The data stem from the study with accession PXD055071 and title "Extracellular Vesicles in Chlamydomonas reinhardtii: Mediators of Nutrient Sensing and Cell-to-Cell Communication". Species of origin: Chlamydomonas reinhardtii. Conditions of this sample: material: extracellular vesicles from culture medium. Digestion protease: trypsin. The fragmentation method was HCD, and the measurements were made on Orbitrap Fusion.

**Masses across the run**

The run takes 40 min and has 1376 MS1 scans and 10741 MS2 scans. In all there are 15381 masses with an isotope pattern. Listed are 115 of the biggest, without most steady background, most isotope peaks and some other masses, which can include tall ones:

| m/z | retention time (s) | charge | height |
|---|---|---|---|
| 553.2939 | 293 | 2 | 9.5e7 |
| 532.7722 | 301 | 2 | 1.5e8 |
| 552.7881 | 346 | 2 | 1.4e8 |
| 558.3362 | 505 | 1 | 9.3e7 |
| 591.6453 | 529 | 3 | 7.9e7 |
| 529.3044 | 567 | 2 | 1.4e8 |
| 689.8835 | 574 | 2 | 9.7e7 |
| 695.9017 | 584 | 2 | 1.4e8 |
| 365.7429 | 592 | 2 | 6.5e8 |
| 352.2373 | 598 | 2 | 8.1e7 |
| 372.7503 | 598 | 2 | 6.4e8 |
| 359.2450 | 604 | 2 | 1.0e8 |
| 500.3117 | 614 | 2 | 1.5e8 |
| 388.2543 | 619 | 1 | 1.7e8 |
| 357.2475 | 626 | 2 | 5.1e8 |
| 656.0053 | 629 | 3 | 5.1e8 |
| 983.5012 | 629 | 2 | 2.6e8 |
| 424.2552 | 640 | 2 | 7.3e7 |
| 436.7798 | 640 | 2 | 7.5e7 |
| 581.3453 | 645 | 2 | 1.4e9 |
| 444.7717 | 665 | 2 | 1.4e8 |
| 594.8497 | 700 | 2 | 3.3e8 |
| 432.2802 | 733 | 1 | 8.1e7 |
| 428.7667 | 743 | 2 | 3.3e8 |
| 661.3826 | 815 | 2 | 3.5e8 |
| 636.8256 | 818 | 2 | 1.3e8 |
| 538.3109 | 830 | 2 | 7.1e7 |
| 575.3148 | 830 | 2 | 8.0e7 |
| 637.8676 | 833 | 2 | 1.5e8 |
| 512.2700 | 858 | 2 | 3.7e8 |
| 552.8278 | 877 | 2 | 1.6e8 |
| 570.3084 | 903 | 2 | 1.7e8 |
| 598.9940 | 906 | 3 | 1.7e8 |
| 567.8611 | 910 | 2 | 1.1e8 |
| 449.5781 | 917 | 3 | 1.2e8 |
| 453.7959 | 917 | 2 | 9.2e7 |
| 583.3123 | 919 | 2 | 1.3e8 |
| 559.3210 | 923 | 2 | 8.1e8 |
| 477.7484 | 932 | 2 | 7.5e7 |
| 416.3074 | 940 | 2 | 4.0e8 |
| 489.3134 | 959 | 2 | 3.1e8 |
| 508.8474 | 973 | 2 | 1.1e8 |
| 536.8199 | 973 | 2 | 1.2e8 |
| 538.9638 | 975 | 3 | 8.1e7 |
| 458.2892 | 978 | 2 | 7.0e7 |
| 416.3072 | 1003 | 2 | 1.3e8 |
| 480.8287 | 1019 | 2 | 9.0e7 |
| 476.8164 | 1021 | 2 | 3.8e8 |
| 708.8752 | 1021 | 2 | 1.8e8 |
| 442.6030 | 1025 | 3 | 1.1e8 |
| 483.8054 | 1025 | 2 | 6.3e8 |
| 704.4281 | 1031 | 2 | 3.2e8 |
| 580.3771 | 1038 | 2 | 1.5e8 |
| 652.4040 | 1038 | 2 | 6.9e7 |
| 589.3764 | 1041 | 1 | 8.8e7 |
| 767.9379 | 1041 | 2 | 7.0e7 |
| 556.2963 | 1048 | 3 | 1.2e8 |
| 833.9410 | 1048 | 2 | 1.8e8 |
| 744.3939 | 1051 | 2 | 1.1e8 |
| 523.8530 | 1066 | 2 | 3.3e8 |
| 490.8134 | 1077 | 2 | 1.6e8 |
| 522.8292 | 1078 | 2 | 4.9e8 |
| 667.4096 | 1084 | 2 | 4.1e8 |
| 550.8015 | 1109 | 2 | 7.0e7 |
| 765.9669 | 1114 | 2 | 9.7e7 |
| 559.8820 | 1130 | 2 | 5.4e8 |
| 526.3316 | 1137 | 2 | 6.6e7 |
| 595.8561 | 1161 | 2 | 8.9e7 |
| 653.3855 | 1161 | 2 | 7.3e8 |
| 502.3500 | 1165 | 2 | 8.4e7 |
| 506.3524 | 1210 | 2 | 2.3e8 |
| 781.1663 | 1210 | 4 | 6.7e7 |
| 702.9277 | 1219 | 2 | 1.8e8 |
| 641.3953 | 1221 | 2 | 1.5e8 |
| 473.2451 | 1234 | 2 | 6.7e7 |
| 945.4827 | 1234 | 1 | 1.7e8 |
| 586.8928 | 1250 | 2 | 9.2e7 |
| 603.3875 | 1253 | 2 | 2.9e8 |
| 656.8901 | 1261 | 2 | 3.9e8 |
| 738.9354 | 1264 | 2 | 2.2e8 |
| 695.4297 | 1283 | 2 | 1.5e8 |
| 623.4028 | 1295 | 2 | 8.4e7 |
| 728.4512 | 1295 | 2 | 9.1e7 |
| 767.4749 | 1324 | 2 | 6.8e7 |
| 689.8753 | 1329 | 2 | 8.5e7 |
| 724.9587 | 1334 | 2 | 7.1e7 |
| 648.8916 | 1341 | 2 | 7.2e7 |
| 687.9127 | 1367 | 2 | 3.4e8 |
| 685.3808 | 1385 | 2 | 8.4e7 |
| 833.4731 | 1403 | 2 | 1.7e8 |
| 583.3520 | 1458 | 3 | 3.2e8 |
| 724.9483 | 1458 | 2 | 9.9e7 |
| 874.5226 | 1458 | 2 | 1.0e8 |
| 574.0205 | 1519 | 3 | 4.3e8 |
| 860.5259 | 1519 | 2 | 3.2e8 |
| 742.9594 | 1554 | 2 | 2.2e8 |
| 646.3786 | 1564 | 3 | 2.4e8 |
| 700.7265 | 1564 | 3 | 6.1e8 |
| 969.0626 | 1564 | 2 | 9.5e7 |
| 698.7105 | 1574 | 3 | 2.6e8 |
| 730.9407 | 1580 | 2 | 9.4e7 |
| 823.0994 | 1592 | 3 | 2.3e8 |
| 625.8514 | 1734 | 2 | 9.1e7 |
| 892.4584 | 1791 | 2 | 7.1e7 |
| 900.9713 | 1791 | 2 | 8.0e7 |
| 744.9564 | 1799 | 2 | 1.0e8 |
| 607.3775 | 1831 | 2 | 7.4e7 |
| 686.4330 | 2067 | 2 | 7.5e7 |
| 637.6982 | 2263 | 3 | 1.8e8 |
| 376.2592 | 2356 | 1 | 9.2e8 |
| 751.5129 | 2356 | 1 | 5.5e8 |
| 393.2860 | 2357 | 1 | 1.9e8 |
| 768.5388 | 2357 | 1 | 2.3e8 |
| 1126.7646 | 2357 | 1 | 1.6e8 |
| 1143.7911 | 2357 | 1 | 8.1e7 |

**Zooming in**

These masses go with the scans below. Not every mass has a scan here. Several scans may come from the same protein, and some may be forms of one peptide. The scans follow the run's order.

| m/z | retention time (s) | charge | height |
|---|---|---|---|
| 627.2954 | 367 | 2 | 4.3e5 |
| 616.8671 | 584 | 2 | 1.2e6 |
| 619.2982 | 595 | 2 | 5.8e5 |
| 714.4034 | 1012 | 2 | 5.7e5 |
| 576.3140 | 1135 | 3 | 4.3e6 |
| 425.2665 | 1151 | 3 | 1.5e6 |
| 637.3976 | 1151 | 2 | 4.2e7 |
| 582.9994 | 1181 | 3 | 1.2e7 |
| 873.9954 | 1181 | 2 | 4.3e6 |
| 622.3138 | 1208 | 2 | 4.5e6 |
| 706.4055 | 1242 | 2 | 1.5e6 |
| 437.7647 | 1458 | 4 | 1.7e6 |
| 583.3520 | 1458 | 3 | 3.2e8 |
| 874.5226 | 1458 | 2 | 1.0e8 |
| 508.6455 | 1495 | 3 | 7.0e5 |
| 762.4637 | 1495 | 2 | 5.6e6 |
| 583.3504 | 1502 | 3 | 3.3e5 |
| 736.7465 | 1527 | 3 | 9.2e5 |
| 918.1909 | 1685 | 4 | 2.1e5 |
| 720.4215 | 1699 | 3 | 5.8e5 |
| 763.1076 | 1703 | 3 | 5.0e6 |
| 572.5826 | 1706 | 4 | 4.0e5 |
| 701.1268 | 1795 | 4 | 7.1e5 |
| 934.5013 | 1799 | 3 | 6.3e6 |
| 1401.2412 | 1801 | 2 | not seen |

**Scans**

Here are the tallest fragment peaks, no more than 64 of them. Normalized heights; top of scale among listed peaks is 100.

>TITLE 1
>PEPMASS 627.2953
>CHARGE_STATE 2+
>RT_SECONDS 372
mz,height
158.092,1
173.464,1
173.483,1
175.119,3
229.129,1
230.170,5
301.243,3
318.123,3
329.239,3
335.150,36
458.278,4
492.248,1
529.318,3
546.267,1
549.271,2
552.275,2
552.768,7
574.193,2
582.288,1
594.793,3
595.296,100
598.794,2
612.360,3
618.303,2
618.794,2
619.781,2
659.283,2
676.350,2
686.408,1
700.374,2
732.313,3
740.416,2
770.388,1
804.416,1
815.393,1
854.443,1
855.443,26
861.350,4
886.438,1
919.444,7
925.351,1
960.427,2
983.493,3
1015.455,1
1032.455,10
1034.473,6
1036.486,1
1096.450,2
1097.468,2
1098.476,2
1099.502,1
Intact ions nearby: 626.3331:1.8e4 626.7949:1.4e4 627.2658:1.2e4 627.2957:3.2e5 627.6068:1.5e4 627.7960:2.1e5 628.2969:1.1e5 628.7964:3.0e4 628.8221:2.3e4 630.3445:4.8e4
Peak assignments:
y1 +R	175.12
y2 +C[Carbamidomethyl]	335.15
y7	925.35
b1 +[TMT6plex]-V	329.24
b2 +E	458.28
b3 +A	529.32
b4 +M[Oxidation]	676.35
b5 +Q	804.42
b6 +D	919.44
y1-NH3	158.09
y2-NH3	318.12
y6-CH4SO	732.31
y7-CH4SO	861.35
b5-CH4SO	740.42
b6-CH4SO	855.44
a1	301.24
precursor-CH4SO 2+	595.30
cleaved tag	230.17
Assignment: [TMT6plex]-VEAM[Oxidation]QDC[Carbamidomethyl]R (confidence 0.99)

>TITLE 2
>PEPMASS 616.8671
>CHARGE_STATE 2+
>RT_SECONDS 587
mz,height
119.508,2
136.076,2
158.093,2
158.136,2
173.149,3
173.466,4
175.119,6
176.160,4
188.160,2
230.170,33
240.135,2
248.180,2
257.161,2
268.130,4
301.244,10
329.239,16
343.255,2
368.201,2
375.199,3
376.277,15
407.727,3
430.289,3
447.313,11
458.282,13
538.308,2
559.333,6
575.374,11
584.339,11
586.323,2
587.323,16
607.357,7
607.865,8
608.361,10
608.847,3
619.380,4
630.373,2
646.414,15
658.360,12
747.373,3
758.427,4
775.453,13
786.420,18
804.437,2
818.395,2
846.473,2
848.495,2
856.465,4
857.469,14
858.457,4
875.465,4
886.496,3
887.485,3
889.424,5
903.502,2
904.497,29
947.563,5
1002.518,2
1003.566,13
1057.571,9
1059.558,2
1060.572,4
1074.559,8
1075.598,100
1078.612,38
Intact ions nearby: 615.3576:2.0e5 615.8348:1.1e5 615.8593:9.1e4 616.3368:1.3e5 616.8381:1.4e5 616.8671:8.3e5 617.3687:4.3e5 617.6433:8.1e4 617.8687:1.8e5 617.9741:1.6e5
Peak assignments:
y1 +K[TMT6plex]	376.28
y2 +A	447.31
y3 +Q	575.37
y4 +A	646.41
y5 +E	775.45
y6 +E	904.50
b1 +[TMT6plex]-V	329.24
b2 +E	458.28
b3 +E	587.32
b4 +A	658.36
b5 +Q	786.42
y5-NH3	758.43
y6-H2O	886.50
a1	301.24
a2	430.29
a3	559.33
precursor-H2O 2+	607.87
precursor-NH3 2+	608.36
cleaved tag	230.17
Assignment: [TMT6plex]-VEEAQAK[TMT6plex] (confidence 0.99)

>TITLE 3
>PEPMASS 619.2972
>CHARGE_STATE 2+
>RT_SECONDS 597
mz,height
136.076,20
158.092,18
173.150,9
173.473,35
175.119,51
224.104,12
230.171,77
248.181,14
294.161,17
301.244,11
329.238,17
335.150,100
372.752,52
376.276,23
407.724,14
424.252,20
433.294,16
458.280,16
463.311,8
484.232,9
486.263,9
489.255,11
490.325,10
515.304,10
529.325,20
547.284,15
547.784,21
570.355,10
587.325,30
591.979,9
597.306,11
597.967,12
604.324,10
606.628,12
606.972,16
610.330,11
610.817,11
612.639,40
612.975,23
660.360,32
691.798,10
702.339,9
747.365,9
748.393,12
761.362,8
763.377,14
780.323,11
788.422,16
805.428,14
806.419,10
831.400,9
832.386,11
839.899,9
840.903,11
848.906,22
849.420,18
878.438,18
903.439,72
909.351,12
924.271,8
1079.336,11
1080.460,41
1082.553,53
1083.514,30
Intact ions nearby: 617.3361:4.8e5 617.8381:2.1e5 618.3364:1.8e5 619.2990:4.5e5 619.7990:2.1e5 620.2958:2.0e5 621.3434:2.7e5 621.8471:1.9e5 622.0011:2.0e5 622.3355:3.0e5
Against scan 1, the neutral mass is about 16.00 Da lighter. Shared peaks include scan 1's b1, b2, b3, y1 and y2. Shifted by that mass: that scan's b4 to 660.36, b5 to 788.42, b6 to 903.44, y7 to 909.35.
Peak assignments:
y1 +R	175.12
y2 +C[Carbamidomethyl]	335.15
y6	780.32
y7 +E	909.35
b1 +[TMT6plex]-V	329.24
b2 +E	458.28
b3 +A	529.33
b4 +M	660.36
b5 +Q	788.42
b6 +D	903.44
y1-NH3	158.09
a1	301.24
cleaved tag	230.17
Assignment: [TMT6plex]-VEAMQDC[Carbamidomethyl]R (confidence 0.99)

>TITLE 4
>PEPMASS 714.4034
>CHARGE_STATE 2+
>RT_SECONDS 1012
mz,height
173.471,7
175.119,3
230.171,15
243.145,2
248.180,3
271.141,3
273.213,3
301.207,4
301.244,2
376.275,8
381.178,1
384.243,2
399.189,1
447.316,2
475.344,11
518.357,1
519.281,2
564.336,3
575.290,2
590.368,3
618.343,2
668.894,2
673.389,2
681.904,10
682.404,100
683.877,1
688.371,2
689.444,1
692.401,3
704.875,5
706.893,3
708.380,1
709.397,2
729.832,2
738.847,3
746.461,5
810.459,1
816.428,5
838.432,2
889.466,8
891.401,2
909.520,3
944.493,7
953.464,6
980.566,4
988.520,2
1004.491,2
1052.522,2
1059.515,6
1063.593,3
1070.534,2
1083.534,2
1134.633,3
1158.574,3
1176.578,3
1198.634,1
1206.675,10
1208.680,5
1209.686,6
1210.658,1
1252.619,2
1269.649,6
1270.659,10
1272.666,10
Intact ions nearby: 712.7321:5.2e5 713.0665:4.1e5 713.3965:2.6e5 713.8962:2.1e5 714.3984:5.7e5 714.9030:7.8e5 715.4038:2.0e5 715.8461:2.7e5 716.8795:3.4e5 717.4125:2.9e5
Peak assignments:
y1 +K[TMT6plex]	376.28
y2 +V	475.34
y3 +D	590.37
y4 +V	689.44
y5 +G	746.46
y6 +Y	909.52
y7 +A	980.57
b1 +[TMT6plex]-A	301.21
b3 +M[Oxidation]A	519.28
b6 +YGV	838.43
b7 +D	953.46
b8 +V	1052.52
y8-CH4SO	1063.59
b2-CH4SO	384.24
b4-CH4SO	618.34
b7-CH4SO	889.47
a1	273.21
precursor-CH4SO 2+	682.40
cleaved tag	230.17
Assignment: [TMT6plex]-AM[Oxidation]AYGVDVK[TMT6plex] (confidence 0.99)

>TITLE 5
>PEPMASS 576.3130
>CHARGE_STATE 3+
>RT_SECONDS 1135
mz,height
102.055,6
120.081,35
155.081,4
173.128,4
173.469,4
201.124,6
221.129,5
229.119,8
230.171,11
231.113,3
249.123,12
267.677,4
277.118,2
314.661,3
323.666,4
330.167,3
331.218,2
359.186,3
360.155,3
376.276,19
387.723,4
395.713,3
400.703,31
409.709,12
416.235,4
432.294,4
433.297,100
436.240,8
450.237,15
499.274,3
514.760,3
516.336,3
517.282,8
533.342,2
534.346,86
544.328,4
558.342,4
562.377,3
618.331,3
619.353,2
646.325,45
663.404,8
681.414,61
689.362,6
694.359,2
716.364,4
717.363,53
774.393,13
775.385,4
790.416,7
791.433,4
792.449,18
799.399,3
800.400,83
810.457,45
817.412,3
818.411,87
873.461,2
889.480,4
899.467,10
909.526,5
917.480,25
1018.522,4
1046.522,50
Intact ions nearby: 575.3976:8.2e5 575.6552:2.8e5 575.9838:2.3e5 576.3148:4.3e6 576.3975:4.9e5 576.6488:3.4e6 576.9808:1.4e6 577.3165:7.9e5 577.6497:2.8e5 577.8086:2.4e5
Peak assignments:
y1 +K[TMT6plex]	376.28
y2 +G	433.30
y3 +T	534.35
y3 2+	267.68
y4 +F	681.41
y5 +E	810.46
y6 +V	909.53
b2 +[TMT6plex]-GE	416.24
b3 +T	517.28
b4 +E	646.33
b5 +A	717.36
b6 +T	818.41
b7 +V	917.48
b8 +E	1046.52
y3-H2O	516.34
y4-H2O	663.40
y5-H2O	792.45
b3-H2O	499.27
b6-H2O	800.40
b7-H2O	899.47
a4	618.33
a6	790.42
a7	889.48
a8	1018.52
int(TV-CO)	173.13
int(TV)	201.12
int(FT-CO)	221.13
int(VE)	229.12
int(FT-H2O)	231.11
int(FT)	249.12
int(EF)	277.12
int(TVE)	330.17
immonium E	102.06
immonium F	120.08
cleaved tag	230.17
Assignment: [TMT6plex]-GETEATVEFTGK[TMT6plex] (confidence 0.99)

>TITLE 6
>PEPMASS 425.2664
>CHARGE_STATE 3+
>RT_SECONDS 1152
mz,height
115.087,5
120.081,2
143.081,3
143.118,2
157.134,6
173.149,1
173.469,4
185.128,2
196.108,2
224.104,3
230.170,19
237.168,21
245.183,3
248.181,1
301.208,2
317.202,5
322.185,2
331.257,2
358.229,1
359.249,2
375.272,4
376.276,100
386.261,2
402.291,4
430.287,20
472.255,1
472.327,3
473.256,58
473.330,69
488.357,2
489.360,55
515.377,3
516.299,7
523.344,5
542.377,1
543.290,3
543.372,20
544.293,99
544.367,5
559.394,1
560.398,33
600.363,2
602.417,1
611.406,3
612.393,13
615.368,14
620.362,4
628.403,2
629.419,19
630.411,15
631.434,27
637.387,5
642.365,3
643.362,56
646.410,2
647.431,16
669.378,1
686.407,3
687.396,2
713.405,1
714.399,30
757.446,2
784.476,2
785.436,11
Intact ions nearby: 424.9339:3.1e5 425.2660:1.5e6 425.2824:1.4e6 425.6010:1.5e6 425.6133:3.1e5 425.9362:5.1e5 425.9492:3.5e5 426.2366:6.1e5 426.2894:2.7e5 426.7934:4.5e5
Peak assignments:
y1 +K[TMT6plex]	376.28
y2 +L	489.36
y2 2+	245.18
y3 +A	560.40
y4 +A	631.43
b1 +[TMT6plex]-A	301.21
b2 +G	358.23
b3 +D	473.26
b4 +A	544.29
b5 +V	643.36
b6 +A	714.40
b7 +A	785.44
y1-NH3	359.25
y3-NH3	543.37
a4	516.30
a5	615.37
a6	686.41
a7	757.45
int(AA-CO)	115.09
int(AA)	143.08
int(AL-CO)	157.13
int(AL)	185.13
cleaved tag	230.17
Assignment: [TMT6plex]-AGDAVAALK[TMT6plex] (confidence 0.99)

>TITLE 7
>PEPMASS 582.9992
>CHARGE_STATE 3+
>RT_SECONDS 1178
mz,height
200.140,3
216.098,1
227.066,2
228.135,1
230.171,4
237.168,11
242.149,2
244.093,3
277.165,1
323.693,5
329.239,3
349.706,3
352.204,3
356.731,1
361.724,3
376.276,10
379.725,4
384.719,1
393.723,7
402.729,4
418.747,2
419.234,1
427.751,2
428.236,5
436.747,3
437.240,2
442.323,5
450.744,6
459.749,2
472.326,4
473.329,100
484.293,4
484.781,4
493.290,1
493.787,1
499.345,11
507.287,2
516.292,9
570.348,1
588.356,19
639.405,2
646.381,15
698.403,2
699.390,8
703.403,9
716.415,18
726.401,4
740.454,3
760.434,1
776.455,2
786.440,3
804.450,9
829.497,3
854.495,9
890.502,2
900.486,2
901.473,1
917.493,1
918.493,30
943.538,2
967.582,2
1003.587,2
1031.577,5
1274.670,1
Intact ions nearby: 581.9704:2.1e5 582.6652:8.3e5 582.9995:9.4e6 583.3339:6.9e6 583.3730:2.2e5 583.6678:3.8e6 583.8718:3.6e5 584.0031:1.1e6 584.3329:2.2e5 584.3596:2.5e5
Peak assignments:
y1 +K[TMT6plex]	376.28
y2 +P	473.33
y2 2+	237.17
y3 +D	588.36
y4 +Q	716.42
y5 +I	829.50
y6 +N	943.54
b1 +[TMT6plex]-V	329.24
b2 +L	442.32
b3 +G	499.35
b4 +M[Oxidation]	646.38
b5 +G	703.40
b6 +T	804.45
b7 +N	918.49
b8 +I	1031.58
b10 +QD	1274.67
y3-H2O	570.35
y4-H2O	698.40
y4-NH3	699.39
y4-H2O 2+	349.71
b5-CH4SO	639.41
b6-CH4SO	740.45
b6-H2O	786.44
b7-CH4SO	854.50
b7-H2O	900.49
b7-NH3	901.47
b8-CH4SO	967.58
a6	776.46
a7	890.50
a8	1003.59
int(NI-CO)	200.14
int(TN)	216.10
int(NI)	228.14
int(IQ)	242.15
int(QD)	244.09
cleaved tag	230.17
Assignment: [TMT6plex]-VLGM[Oxidation]GTNIQDPK[TMT6plex] (confidence 0.99)

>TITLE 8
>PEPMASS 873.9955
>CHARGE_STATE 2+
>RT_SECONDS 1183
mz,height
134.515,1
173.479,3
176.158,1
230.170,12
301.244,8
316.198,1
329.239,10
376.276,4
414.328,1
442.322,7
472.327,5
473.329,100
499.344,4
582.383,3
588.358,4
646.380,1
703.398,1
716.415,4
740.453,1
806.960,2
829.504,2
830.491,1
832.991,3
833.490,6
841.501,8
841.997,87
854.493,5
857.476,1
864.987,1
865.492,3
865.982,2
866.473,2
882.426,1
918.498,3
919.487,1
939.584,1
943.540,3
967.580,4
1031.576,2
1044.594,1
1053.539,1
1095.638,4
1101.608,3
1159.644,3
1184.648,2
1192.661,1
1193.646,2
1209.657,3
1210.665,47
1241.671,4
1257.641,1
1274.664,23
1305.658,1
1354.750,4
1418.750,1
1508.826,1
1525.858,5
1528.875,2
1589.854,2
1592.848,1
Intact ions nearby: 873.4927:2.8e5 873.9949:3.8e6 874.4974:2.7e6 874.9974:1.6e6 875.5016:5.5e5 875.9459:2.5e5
Same neutral mass as scan 7, in a different charge state and at about the same time. The peaks in common include scan 7's b8, b10, y1, y2, y3, y4, y5 and y6.
Peak assignments:
y1 +K[TMT6plex]	376.28
y2 +P	473.33
y3 +D	588.36
y4 +Q	716.42
y5 +I	829.50
y6 +N	943.54
y7 +T	1044.59
y8 +G	1101.61
y10 +GM[Oxidation]	1305.66
y11 +L	1418.75
b1 +[TMT6plex]-V	329.24
b2 +L	442.32
b3 +G	499.34
b4 +M[Oxidation]	646.38
b5 +G	703.40
b7 +TN	918.50
b8 +I	1031.58
b9 +Q	1159.64
b10 +D	1274.66
y9-CH4SO	1184.65
y10-CH4SO	1241.67
y11-CH4SO	1354.75
b4-CH4SO	582.38
b6-CH4SO	740.45
b7-CH4SO	854.49
b8-CH4SO	967.58
b9-CH4SO	1095.64
b10-CH4SO	1210.67
b10-NH3	1257.64
a1	301.24
a2	414.33
precursor-CH4SO 2+	842.00
precursor-H2O 2+	864.99
cleaved tag	230.17
precursor-H2O 2+ isotope	865.49
Assignment: [TMT6plex]-VLGM[Oxidation]GTNIQDPK[TMT6plex] (confidence 0.99)

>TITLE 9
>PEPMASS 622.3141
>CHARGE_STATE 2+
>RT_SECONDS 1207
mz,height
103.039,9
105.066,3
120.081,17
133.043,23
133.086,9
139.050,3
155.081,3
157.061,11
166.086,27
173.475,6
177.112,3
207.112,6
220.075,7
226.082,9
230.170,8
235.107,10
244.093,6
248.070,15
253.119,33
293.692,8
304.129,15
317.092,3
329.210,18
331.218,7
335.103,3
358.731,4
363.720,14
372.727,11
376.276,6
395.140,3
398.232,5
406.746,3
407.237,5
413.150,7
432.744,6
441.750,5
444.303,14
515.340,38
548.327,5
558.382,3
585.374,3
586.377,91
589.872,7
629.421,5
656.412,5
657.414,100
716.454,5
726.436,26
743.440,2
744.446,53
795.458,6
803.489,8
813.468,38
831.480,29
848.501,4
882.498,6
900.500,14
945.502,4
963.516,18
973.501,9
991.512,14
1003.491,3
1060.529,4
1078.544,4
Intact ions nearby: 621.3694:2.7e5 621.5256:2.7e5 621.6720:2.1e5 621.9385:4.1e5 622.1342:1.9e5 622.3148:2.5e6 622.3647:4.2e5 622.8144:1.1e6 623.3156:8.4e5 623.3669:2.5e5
Peak assignments:
y1 +F	166.09
y2 +S	253.12
y3 +C[Carbamidomethyl]	413.15
b1 +[TMT6plex]-T	331.22
b2 +L	444.30
b3 +A	515.34
b4 +A	586.38
b5 +A	657.41
b6 +S	744.45
b7 +S	831.48
b8 +C[Carbamidomethyl]	991.51
b9 +S	1078.54
y2-H2O	235.11
y3-H2O	395.14
b6-H2O	726.44
b7-H2O	813.47
b8-H2O	973.50
b9-H2O	1060.53
a4	558.38
a5	629.42
a6	716.45
a7	803.49
a8	963.52
int(SC[Carbamidomethyl]-CO)	220.08
int(SC[Carbamidomethyl])	248.07
int(SSC[Carbamidomethyl]-H2O)	317.09
int(SSC[Carbamidomethyl])	335.10
immonium F	120.08
immonium C(cam)	133.04
cleaved tag	230.17
Assignment: [TMT6plex]-TLAAASSC[Carbamidomethyl]SF (confidence 0.99)

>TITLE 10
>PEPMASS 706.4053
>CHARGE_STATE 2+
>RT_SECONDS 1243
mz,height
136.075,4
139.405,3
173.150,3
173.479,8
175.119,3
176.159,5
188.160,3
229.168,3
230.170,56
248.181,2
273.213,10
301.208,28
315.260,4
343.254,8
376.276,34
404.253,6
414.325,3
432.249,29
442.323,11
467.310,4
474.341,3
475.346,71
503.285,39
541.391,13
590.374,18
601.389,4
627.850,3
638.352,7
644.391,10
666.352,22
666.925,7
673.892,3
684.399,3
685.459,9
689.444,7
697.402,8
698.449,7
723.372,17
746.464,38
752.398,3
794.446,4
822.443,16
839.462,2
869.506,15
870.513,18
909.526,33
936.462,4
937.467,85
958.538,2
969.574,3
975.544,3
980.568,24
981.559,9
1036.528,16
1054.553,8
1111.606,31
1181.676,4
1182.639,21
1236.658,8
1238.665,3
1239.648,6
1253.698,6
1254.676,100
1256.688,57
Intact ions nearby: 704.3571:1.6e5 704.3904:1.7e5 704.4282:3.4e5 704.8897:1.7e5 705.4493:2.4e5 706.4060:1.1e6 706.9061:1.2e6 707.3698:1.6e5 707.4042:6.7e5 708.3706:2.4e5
Compared with scan 4, this peptide measures about 16.00 Da lighter. Recurring here: scan 4's b1, y1, y2, y3, y4, y5, y6 and y7. Shifted by that mass: that scan's b3 to 503.29, b6 to 822.44, b7 to 937.47, b8 to 1036.53.
Peak assignments:
y1 +K[TMT6plex]	376.28
y2 +V	475.35
y3 +D	590.37
y4 +V	689.44
y5 +G	746.46
y6 +Y	909.53
y7 +A	980.57
y8 +M	1111.61
b1 +[TMT6plex]-A	301.21
b2 +M	432.25
b3 +A	503.29
b4 +Y	666.35
b5 +G	723.37
b6 +V	822.44
b7 +D	937.47
b8 +V	1036.53
a1	273.21
a2	404.25
a4	638.35
a6	794.45
precursor-H2O 2+	697.40
immonium Y	136.08
cleaved tag	230.17
Assignment: [TMT6plex]-AMAYGVDVK[TMT6plex] (confidence 0.99)

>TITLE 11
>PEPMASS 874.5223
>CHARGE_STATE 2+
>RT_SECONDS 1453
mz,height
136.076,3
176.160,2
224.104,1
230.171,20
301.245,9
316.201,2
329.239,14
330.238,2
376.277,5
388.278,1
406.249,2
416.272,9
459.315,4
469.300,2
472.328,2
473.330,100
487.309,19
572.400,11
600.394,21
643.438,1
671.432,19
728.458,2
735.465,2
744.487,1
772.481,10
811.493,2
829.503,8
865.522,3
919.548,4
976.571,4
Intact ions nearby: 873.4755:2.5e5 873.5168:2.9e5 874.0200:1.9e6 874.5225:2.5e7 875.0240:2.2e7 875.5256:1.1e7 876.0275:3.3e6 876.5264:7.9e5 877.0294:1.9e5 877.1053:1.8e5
Peak assignments:
y1 +K[TMT6plex]	376.28
y2 +P	473.33
y3 +V	572.40
y4 +Y	735.47
y6 +PS	919.55
y7 +G	976.57
b1 +[TMT6plex]-V	329.24
b2 +S	416.27
b3 +A	487.31
b4 +L	600.39
b5 +A	671.43
b6 +T	772.48
b7 +G	829.50
b3-H2O	469.30
b7-H2O	811.49
a1	301.25
a2	388.28
a3	459.32
a5	643.44
a6	744.49
precursor-H2O 2+	865.52
immonium Y	136.08
cleaved tag	230.17
Assignment: [TMT6plex]-VSALATGPSYVPK[TMT6plex] (confidence 0.99)

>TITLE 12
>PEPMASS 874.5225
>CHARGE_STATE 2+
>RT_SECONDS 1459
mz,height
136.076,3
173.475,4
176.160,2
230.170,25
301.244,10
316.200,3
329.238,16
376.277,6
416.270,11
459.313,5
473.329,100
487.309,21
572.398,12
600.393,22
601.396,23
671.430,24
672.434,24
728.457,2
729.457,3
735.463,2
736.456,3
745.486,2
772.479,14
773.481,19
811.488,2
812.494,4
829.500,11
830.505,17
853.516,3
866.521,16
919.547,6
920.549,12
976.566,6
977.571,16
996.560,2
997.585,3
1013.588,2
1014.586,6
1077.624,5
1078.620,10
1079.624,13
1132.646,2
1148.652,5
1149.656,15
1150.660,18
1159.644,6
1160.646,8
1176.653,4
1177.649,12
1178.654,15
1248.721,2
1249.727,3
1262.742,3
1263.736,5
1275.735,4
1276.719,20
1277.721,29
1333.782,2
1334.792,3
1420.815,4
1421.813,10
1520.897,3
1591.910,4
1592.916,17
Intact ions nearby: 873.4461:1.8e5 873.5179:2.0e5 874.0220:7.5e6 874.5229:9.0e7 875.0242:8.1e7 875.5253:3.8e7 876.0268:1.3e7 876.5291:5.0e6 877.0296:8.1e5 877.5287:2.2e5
The same precursor as scan 11 and at about the same time. Recurring here: scan 11's b6, b7, y1, y2, y3, y4, y6 and y7.
Peak assignments:
y1 +K[TMT6plex]	376.28
y2 +P	473.33
y3 +V	572.40
y4 +Y	735.46
y6 +PS	919.55
y7 +G	976.57
y8 +T	1077.62
y9 +A	1148.65
b1 +[TMT6plex]-V	329.24
b2 +S	416.27
b3 +A	487.31
b4 +L	600.39
b5 +A	671.43
b6 +T	772.48
b7 +G	829.50
b9 +PS	1013.59
b10 +Y	1176.65
b7-H2O	811.49
a1	301.24
a3	459.31
immonium Y	136.08
cleaved tag	230.17
Assignment: [TMT6plex]-VSALATGPSYVPK[TMT6plex] (confidence 0.99)

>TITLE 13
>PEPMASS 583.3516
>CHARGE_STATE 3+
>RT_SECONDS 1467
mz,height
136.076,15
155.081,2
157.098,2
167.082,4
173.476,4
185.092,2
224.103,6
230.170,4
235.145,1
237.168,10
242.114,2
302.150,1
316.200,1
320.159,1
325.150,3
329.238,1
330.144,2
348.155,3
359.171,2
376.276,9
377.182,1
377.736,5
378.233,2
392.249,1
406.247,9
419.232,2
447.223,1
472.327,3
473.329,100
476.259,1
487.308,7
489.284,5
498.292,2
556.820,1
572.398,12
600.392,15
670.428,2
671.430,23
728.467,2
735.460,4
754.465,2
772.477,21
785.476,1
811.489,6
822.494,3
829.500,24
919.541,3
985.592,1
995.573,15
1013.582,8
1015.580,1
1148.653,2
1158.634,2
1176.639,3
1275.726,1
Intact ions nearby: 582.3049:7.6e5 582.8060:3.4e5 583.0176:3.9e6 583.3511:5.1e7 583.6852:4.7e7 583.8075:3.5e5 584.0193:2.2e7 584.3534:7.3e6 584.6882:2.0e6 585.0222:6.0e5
Same neutral mass as scan 12, in a different charge state and at about the same time. The peaks in common include that scan's b9, b10, y1, y2, y3, y4, y6 and y9.
Peak assignments:
y1 +K[TMT6plex]	376.28
y2 +P	473.33
y2 2+	237.17
y3 +V	572.40
y4 +Y	735.46
y5 +S	822.49
y6 +P	919.54
y9 +ATG	1148.65
b1 +[TMT6plex]-V	329.24
b3 +SA	487.31
b4 +L	600.39
b5 +A	671.43
b6 +T	772.48
b7 +G	829.50
b9 +PS	1013.58
b10 +Y	1176.64
b11 +V	1275.73
b6-H2O	754.47
b7-H2O	811.49
b9-H2O	995.57
b10-H2O	1158.63
a9	985.59
int(GP)	155.08
int(PS-CO)	157.10
int(PS-H2O)	167.08
int(PS)	185.09
int(GPS-H2O)	224.10
int(GPS)	242.11
int(PSY-H2O)	330.14
int(PSY)	348.16
int(PSYV)	447.22
immonium Y	136.08
cleaved tag	230.17
Assignment: [TMT6plex]-VSALATGPSYVPK[TMT6plex] (confidence 0.99)

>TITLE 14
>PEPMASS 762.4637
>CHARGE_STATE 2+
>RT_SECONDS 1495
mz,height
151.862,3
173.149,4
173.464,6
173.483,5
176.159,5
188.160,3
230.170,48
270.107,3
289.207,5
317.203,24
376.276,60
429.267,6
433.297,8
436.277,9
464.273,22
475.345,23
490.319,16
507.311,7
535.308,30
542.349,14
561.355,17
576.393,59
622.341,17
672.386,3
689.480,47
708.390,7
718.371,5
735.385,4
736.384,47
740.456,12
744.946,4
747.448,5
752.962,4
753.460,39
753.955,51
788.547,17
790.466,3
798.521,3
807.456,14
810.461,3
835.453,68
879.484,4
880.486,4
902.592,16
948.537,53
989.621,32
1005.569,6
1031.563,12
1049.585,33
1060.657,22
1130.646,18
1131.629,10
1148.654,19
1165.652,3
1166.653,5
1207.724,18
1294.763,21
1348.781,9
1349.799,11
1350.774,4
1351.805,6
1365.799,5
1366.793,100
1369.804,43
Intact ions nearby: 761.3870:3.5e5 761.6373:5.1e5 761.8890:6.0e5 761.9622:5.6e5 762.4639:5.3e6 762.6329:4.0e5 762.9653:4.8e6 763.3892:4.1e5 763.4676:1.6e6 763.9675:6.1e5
Peak assignments:
y1 +K[TMT6plex]	376.28
y2 +V	475.35
y3 +T	576.39
y4 +I	689.48
y5 +V	788.55
y6 +N	902.59
y7 +S	989.62
y8 +A	1060.66
y9 +F	1207.72
b1 +[TMT6plex]-S	317.20
b2 +F	464.27
b3 +A	535.31
b4 +S	622.34
b5 +N	736.38
b6 +V	835.45
b7 +I	948.54
b8 +T	1049.59
b9 +V	1148.65
b5-H2O	718.37
b9-H2O	1130.65
b9-NH3	1131.63
a1	289.21
a2	436.28
a3	507.31
a5	708.39
a6	807.46
precursor-H2O 2+	753.46
precursor-NH3 2+	753.96
cleaved tag	230.17
Assignment: [TMT6plex]-SFASNVITVK[TMT6plex] (confidence 0.99)

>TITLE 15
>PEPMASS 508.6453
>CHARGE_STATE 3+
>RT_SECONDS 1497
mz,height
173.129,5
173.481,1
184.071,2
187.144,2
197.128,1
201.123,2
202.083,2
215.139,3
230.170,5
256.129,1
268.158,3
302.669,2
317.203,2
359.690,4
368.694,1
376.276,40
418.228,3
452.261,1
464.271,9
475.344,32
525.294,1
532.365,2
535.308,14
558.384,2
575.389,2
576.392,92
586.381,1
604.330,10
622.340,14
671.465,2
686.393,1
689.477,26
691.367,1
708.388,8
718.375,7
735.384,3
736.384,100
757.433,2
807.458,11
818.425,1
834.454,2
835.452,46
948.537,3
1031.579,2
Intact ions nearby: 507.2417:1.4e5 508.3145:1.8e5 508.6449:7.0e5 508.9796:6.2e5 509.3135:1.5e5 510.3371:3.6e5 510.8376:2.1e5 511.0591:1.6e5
The same neutral mass as scan 14, in a different charge state and at about the same time. Shared peaks include scan 14's b4, b5, b6, b7, y1, y2, y3 and y4.
Peak assignments:
y1 +K[TMT6plex]	376.28
y2 +V	475.34
y3 +T	576.39
y4 +I	689.48
b1 +[TMT6plex]-S	317.20
b2 +F	464.27
b3 +A	535.31
b4 +S	622.34
b5 +N	736.38
b6 +V	835.45
b7 +I	948.54
y3-H2O	558.38
y4-H2O	671.47
b4-H2O	604.33
b5-H2O	718.38
b6-NH3	818.43
b8-H2O	1031.58
a5	708.39
a6	807.46
int(TV-CO)	173.13
int(SN-H2O)	184.07
int(IT-CO)	187.14
int(IT-H2O)	197.13
int(TV)	201.12
int(SN)	202.08
int(IT)	215.14
cleaved tag	230.17
Assignment: [TMT6plex]-SFASNVITVK[TMT6plex] (confidence 0.99)

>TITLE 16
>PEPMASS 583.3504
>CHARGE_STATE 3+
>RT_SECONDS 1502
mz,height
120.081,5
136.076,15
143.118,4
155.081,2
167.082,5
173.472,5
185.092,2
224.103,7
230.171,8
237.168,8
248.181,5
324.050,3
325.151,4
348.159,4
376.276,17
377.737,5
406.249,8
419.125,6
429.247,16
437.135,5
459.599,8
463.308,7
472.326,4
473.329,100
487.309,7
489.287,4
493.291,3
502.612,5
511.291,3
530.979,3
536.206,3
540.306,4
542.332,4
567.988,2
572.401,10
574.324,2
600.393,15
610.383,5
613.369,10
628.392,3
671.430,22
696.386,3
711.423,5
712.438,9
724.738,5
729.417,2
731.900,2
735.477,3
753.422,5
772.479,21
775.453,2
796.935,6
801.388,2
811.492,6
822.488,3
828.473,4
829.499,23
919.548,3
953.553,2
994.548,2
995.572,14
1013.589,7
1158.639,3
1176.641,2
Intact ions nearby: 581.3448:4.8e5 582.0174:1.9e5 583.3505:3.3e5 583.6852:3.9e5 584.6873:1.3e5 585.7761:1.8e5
Same neutral mass as scan 11, at another charge. Shared peaks include scan 11's b4, b5, b6, b7, y1, y2, y3 and y6.
Peak assignments:
y1 +K[TMT6plex]	376.28
y2 +P	473.33
y2 2+	237.17
y3 +V	572.40
y5 +SY	822.49
y6 +P	919.55
b3 +[TMT6plex]-VSA	487.31
b4 +L	600.39
b5 +A	671.43
b6 +T	772.48
b7 +G	829.50
b9 +PS	1013.59
b10 +Y	1176.64
b7-H2O	811.49
b9-H2O	995.57
b10-H2O	1158.64
int(GP)	155.08
int(PS-H2O)	167.08
int(PS)	185.09
int(PSY)	348.16
immonium Y	136.08
cleaved tag	230.17
Assignment: [TMT6plex]-VSALATGPSYVPK[TMT6plex] (confidence 0.99)

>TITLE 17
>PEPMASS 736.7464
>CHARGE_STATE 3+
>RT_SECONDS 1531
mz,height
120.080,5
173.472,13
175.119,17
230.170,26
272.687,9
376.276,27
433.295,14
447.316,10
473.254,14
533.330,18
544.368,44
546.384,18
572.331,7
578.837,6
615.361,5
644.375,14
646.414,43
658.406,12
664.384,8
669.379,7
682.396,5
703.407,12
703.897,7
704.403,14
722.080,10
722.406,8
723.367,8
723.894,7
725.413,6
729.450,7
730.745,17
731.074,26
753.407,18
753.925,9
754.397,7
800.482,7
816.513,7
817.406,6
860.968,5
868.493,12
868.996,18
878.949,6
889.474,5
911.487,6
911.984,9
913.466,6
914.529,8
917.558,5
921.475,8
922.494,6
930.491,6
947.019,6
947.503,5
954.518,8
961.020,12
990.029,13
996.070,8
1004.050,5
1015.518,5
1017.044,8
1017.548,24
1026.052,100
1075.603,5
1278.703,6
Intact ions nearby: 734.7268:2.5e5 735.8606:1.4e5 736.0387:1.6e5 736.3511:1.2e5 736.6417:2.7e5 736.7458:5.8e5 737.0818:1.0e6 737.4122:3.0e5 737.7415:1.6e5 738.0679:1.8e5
Peak assignments:
y1 +R	175.12
y6	703.41
y7 +W[Dioxidation]	921.48
y12 2+	868.49
y14 2+ +GD	954.52
b3 +[TMT6plex]-AGD	473.25
b4 +V	572.33
b6 +MN	817.41
b7 +I	930.49
b8 2+ +K[TMT6plex]	644.38
b9 2+ +W[Dioxidation]	753.41
b11 2+ +TN	860.97
b12 2+ +T	911.49
b13 2+ +V	961.02
b14 2+ +L	1017.55
b7-NH3	913.47
precursor-H2O 3+	730.75
precursor-NH3 3+	731.07
cleaved tag	230.17
y12 2+ isotope	869.00
b12 2+ isotope	911.98
Assignment: [TMT6plex]-AGDVMNIK[TMT6plex]W[Dioxidation]TNTVLR (confidence 0.90)

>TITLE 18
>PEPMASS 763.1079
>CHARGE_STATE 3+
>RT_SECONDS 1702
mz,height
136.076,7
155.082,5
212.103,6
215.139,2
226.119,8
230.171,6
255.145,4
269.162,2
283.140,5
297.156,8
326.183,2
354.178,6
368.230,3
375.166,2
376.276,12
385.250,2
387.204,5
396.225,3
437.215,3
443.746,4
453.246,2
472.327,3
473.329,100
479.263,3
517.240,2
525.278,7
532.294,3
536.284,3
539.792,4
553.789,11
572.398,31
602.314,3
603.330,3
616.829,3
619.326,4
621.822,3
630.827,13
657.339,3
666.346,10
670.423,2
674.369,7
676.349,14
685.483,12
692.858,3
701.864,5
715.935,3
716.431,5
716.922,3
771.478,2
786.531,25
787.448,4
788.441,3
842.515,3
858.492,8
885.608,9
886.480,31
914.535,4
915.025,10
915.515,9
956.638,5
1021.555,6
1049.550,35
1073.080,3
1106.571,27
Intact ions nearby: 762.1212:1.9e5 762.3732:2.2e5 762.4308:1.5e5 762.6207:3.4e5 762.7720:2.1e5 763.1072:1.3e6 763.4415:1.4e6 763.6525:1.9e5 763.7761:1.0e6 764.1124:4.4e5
Peak assignments:
y1 +K[TMT6plex]	376.28
y2 +P	473.33
y3 +V	572.40
y4 +I	685.48
y5 +T	786.53
y6 +V	885.61
y7 +A	956.64
b4	532.29
b5 +S	619.33
b6 +G	676.35
b8 +PL	886.48
b9 +Y	1049.55
b10 +G	1106.57
a8	858.49
a9	1021.56
int(GP)	155.08
int(GPG)	212.10
int(TI)	215.14
int(PGA)	226.12
int(GPGA)	283.14
int(PGAA)	297.16
int(YGPG)	375.17
int(PGAAV)	396.23
immonium Y	136.08
cleaved tag	230.17
Assignment: [TMT6plex]-AGSSSGPLYGPGAAVTIVPK[TMT6plex] (confidence 0.99)

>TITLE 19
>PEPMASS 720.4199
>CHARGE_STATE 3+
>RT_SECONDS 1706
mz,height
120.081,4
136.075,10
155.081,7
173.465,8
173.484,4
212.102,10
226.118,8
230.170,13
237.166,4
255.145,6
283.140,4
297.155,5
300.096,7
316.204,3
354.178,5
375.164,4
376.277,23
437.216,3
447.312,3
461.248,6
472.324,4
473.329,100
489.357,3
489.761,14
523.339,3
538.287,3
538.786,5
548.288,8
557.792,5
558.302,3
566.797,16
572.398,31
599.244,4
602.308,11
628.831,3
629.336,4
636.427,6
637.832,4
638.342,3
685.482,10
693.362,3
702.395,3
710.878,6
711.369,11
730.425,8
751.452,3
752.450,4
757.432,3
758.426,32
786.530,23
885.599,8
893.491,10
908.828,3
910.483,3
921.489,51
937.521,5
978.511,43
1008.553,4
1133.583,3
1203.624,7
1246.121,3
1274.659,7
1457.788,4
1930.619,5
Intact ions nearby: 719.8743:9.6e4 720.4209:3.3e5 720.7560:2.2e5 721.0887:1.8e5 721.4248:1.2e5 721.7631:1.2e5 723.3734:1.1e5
Against scan 18, the neutral mass is about 128.06 Da lighter. Recurring here: that scan's y1, y2, y3, y4, y5 and y6. Moved by the same mass: scan 18's b6 to 548.29 (b4 here), b8 to 758.43 (b6 here), b9 to 921.49 (b7 here), b10 to 978.51 (b8 here).
Peak assignments:
y1 +K[TMT6plex]	376.28
y2 +P	473.33
y2 2+	237.17
y3 +V	572.40
y4 +I	685.48
y5 +T	786.53
y6 +V	885.60
b4	548.29
b6 +PL	758.43
b7 +Y	921.49
b8 +G	978.51
b11 +PGA	1203.62
b12 +A	1274.66
a7	893.49
int(GP)	155.08
int(GPG)	212.10
int(PGA)	226.12
int(GPGA)	283.14
int(PGAA)	297.16
int(YGPG)	375.16
immonium Y	136.08
cleaved tag	230.17
Assignment: [TMT6plex]-SSSGPLYGPGAAVTIVPK[TMT6plex] (confidence 0.99)

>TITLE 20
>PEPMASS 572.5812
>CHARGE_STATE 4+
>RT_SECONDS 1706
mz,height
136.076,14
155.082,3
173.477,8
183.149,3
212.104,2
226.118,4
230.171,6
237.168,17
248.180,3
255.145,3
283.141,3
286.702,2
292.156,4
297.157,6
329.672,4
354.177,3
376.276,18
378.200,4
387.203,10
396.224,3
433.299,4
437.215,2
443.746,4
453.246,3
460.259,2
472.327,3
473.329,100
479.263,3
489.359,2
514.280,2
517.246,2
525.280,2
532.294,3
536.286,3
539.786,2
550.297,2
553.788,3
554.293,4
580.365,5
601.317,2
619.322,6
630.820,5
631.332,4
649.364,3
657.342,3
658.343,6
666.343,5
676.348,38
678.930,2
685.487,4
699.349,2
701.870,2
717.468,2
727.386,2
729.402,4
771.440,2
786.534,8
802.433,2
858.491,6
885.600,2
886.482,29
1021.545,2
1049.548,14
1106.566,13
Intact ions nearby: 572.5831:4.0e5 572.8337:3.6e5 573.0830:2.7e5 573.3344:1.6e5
The same neutral mass as scan 18, in a different charge state and at about the same time. The peaks in common include scan 18's b8, b9, b10, y1, y2, y4, y5 and y6.
Peak assignments:
y1 +K[TMT6plex]	376.28
y2 +P	473.33
y2 2+	237.17
y3 2+ +V	286.70
y4 +I	685.49
y5 +T	786.53
y6 +V	885.60
b4	532.29
b5 +S	619.32
b6 +G	676.35
b8 +PL	886.48
b9 +Y	1049.55
b10 +G	1106.57
b4-H2O	514.28
b5-H2O	601.32
b6-H2O	658.34
a8	858.49
int(GP)	155.08
int(GPG)	212.10
int(PGA)	226.12
int(GPGA)	283.14
int(PGAA)	297.16
int(PGAAV)	396.22
immonium Y	136.08
cleaved tag	230.17
Assignment: [TMT6plex]-AGSSSGPLYGPGAAVTIVPK[TMT6plex] (confidence 0.99)

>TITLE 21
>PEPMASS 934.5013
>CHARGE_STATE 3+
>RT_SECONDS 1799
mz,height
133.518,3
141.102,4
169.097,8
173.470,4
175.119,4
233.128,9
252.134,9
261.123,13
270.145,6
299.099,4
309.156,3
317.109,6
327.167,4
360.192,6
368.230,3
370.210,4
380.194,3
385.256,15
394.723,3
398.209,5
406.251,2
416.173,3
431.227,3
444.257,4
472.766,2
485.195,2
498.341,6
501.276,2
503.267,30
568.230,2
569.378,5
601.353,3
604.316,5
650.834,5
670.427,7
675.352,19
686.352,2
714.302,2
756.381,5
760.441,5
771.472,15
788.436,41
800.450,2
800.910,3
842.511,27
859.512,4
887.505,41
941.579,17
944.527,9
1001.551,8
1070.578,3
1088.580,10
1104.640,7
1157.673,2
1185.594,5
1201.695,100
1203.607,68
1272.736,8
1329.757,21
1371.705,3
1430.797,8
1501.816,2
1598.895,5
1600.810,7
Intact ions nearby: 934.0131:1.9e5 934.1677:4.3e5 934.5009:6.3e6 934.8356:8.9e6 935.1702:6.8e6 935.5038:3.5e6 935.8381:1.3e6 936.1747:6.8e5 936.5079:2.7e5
Peak assignments:
y1 +R	175.12
y3 +PI	385.26
y4 +L	498.34
y5 +A	569.38
y6 +T	670.43
y7 +T	771.47
y8 +A	842.51
y9 +V	941.58
y10 +Y	1104.64
y11 +P	1201.70
y11 2+	601.35
y12 +A	1272.74
y13 +G	1329.76
y14 +T	1430.80
y16 +PA	1598.90
b3 +[TMT6plex]-TGN[Deamidated]	503.27
b4 +T	604.32
b5 +A	675.35
b6 +L	788.44
b7 +V	887.51
b8 +G	944.53
b9 +G	1001.55
b10 +S	1088.58
b11 +D	1203.61
b13 +PA	1371.71
b16 +TGA	1600.81
y3-NH3	368.23
b10-H2O	1070.58
b11-H2O	1185.59
a6	760.44
a7	859.51
int(PA-CO)	141.10
int(PA)	169.10
int(PY-CO)	233.13
int(PAT-H2O)	252.13
int(PY)	261.12
int(PAT)	270.15
int(GGSD)	317.11
int(PATG)	327.17
int(PYV)	360.19
int(APYV)	431.23
Assignment: [TMT6plex]-TGN[Deamidated]TALVGGSDPATGAPYVATTALPIR (confidence 0.95)

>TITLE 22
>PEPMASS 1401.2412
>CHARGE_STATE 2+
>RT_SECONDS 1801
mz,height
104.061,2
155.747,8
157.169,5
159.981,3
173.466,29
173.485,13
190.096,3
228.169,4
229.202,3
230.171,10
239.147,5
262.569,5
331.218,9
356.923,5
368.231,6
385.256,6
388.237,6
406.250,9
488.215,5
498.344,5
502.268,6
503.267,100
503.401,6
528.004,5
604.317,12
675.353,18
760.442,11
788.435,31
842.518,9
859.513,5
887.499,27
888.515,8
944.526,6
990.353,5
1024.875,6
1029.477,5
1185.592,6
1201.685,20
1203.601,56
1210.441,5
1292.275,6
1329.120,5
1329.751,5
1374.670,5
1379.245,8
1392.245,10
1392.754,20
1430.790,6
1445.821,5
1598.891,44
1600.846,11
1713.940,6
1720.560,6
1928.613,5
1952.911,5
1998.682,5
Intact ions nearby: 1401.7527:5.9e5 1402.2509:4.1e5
The same neutral mass as scan 21, at another charge and at about the same time. Shared peaks include that scan's b11, y3, y4, y8, y11, y13, y14 and y16.
Peak assignments:
y3 +PIR	385.26
y4 +L	498.34
y8	842.52
y11 +PYV	1201.69
y13 +GA	1329.75
y14 +T	1430.79
y16 +PA	1598.89
y17 +D	1713.94
b1 +[TMT6plex]-T	331.22
b2 +G	388.24
b3 +N[Deamidated]	503.27
b4 +T	604.32
b5 +A	675.35
b6 +L	788.44
b7 +V	887.50
b8 +G	944.53
b11 +GSD	1203.60
y3-NH3	368.23
b11-H2O	1185.59
a6	760.44
a7	859.51
precursor-H2O 2+	1392.25
precursor-NH3 2+	1392.75
cleaved tag	230.17
Assignment: [TMT6plex]-TGN[Deamidated]TALVGGSDPATGAPYVATTALPIR (confidence 0.90)

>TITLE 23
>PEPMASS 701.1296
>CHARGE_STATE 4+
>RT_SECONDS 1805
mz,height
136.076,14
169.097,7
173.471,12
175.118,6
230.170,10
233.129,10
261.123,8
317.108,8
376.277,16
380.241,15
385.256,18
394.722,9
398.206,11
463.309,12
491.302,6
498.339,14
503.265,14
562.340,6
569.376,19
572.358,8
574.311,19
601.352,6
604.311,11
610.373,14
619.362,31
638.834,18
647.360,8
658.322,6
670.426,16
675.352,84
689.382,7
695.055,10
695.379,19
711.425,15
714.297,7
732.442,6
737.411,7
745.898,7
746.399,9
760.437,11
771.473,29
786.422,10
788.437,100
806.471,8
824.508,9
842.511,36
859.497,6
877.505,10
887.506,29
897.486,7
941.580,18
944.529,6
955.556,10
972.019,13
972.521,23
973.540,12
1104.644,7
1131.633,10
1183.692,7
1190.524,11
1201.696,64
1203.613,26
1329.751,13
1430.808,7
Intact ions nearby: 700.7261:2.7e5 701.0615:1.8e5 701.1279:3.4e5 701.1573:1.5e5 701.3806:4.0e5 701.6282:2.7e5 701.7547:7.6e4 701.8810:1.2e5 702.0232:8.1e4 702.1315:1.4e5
Same neutral mass as scan 21, at another charge and at about the same time. Recurring here: that scan's y7, y8, y9, y10, y11, y11 2+, y13 and y14.
Peak assignments:
y1 +R	175.12
y3 +PI	385.26
y4 +L	498.34
y5 +A	569.38
y6 +T	670.43
y7 +T	771.47
y8 +A	842.51
y9 +V	941.58
y10 +Y	1104.64
y11 +P	1201.70
y11 2+	601.35
y13 +GA	1329.75
y14 +T	1430.81
b3 +[TMT6plex]-TGN[Deamidated]	503.27
b4 +T	604.31
b5 +A	675.35
b6 +L	788.44
b7 +V	887.51
b8 +G	944.53
b11 +GSD	1203.61
y8-H2O	824.51
y11-H2O	1183.69
b5-NH3	658.32
a5	647.36
a6	760.44
int(PA)	169.10
int(PY-CO)	233.13
int(PY)	261.12
int(GGSD)	317.11
int(PATGA)	398.21
immonium Y	136.08
cleaved tag	230.17
Assignment: [TMT6plex]-TGN[Deamidated]TALVGGSDPATGAPYVATTALPIR (confidence 0.95)

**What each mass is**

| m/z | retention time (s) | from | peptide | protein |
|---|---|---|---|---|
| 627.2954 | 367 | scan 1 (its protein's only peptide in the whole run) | [TMT6plex]-VEAM[Oxidation]QDC[Carbamidomethyl]R | Acyl-coenzyme A oxidase (A0A2K3CUM5) (rests on one peptide) |
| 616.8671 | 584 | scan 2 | [TMT6plex]-VEEAQAK[TMT6plex] | Plasma membrane ATPase (A8IFK0) |
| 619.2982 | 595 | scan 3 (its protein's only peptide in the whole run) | [TMT6plex]-VEAMQDC[Carbamidomethyl]R | Acyl-coenzyme A oxidase (A0A2K3CUM5) (rests on one peptide) |
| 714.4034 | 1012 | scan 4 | [TMT6plex]-AM[Oxidation]AYGVDVK[TMT6plex] | Plasma membrane ATPase (A8IFK0) |
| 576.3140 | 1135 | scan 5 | [TMT6plex]-GETEATVEFTGK[TMT6plex] | Plasma membrane ATPase (A8IFK0) |
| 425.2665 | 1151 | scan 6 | [TMT6plex]-AGDAVAALK[TMT6plex] | Plasma membrane ATPase (A8IFK0) |
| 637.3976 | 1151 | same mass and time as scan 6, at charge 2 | [TMT6plex]-AGDAVAALK[TMT6plex] | Plasma membrane ATPase (A8IFK0) |
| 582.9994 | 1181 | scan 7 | [TMT6plex]-VLGM[Oxidation]GTNIQDPK[TMT6plex] | Plasma membrane ATPase (A8IFK0) |
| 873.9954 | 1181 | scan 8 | [TMT6plex]-VLGM[Oxidation]GTNIQDPK[TMT6plex] | Plasma membrane ATPase (A8IFK0) |
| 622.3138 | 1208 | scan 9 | [TMT6plex]-TLAAASSC[Carbamidomethyl]SF | Uncharacterized protein (A0A2K3CNK7) |
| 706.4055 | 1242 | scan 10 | [TMT6plex]-AMAYGVDVK[TMT6plex] | Plasma membrane ATPase (A8IFK0) |
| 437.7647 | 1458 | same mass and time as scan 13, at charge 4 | [TMT6plex]-VSALATGPSYVPK[TMT6plex] | Uncharacterized protein (A0A2K3CNK7) |
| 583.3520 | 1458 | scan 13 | [TMT6plex]-VSALATGPSYVPK[TMT6plex] | Uncharacterized protein (A0A2K3CNK7) |
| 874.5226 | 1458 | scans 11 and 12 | [TMT6plex]-VSALATGPSYVPK[TMT6plex] | Uncharacterized protein (A0A2K3CNK7) |
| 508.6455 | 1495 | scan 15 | [TMT6plex]-SFASNVITVK[TMT6plex] | Uncharacterized protein (A0A2K3CNK7) |
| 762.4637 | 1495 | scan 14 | [TMT6plex]-SFASNVITVK[TMT6plex] | Uncharacterized protein (A0A2K3CNK7) |
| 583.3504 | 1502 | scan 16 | [TMT6plex]-VSALATGPSYVPK[TMT6plex] | Uncharacterized protein (A0A2K3CNK7) |
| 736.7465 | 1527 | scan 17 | [TMT6plex]-AGDVMNIK[TMT6plex]W[Dioxidation]TNTVLR | Uncharacterized protein (A0A2K3CNK7) |
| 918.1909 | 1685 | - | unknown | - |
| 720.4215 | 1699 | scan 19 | [TMT6plex]-SSSGPLYGPGAAVTIVPK[TMT6plex] | Uncharacterized protein (A0A2K3CNK7) |
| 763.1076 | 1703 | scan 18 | [TMT6plex]-AGSSSGPLYGPGAAVTIVPK[TMT6plex] | Uncharacterized protein (A0A2K3CNK7) |
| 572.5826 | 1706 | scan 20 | [TMT6plex]-AGSSSGPLYGPGAAVTIVPK[TMT6plex] | Uncharacterized protein (A0A2K3CNK7) |
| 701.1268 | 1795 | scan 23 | [TMT6plex]-TGN[Deamidated]TALVGGSDPATGAPYVATTALPIR | Uncharacterized protein (A0A2K3CNK7) |
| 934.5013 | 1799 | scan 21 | [TMT6plex]-TGN[Deamidated]TALVGGSDPATGAPYVATTALPIR | Uncharacterized protein (A0A2K3CNK7) |
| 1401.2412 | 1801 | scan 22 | [TMT6plex]-TGN[Deamidated]TALVGGSDPATGAPYVATTALPIR | Uncharacterized protein (A0A2K3CNK7) |

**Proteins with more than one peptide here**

- Scans 2, 4, 5, 6, 7, 8 and 10: 5 peptides of Plasma membrane ATPase (CHLRE_03g164600v5, A8IFK0). These scans cover residues 109-117, 196-207, 486-494, 510-521 and 962-968 of its 1081 residues.
- Scans 9, 11, 12, 13, 14, 15, 16, 17, 18, 19, 20, 21, 22 and 23: 7 peptides of Uncharacterized protein (CHLRE_18g750047v5, A0A2K3CNK7). These scans cover residues 3165-3182, 3214-3233, 3551-3577, 3766-3780 and 3890-3902 of its 4534 residues.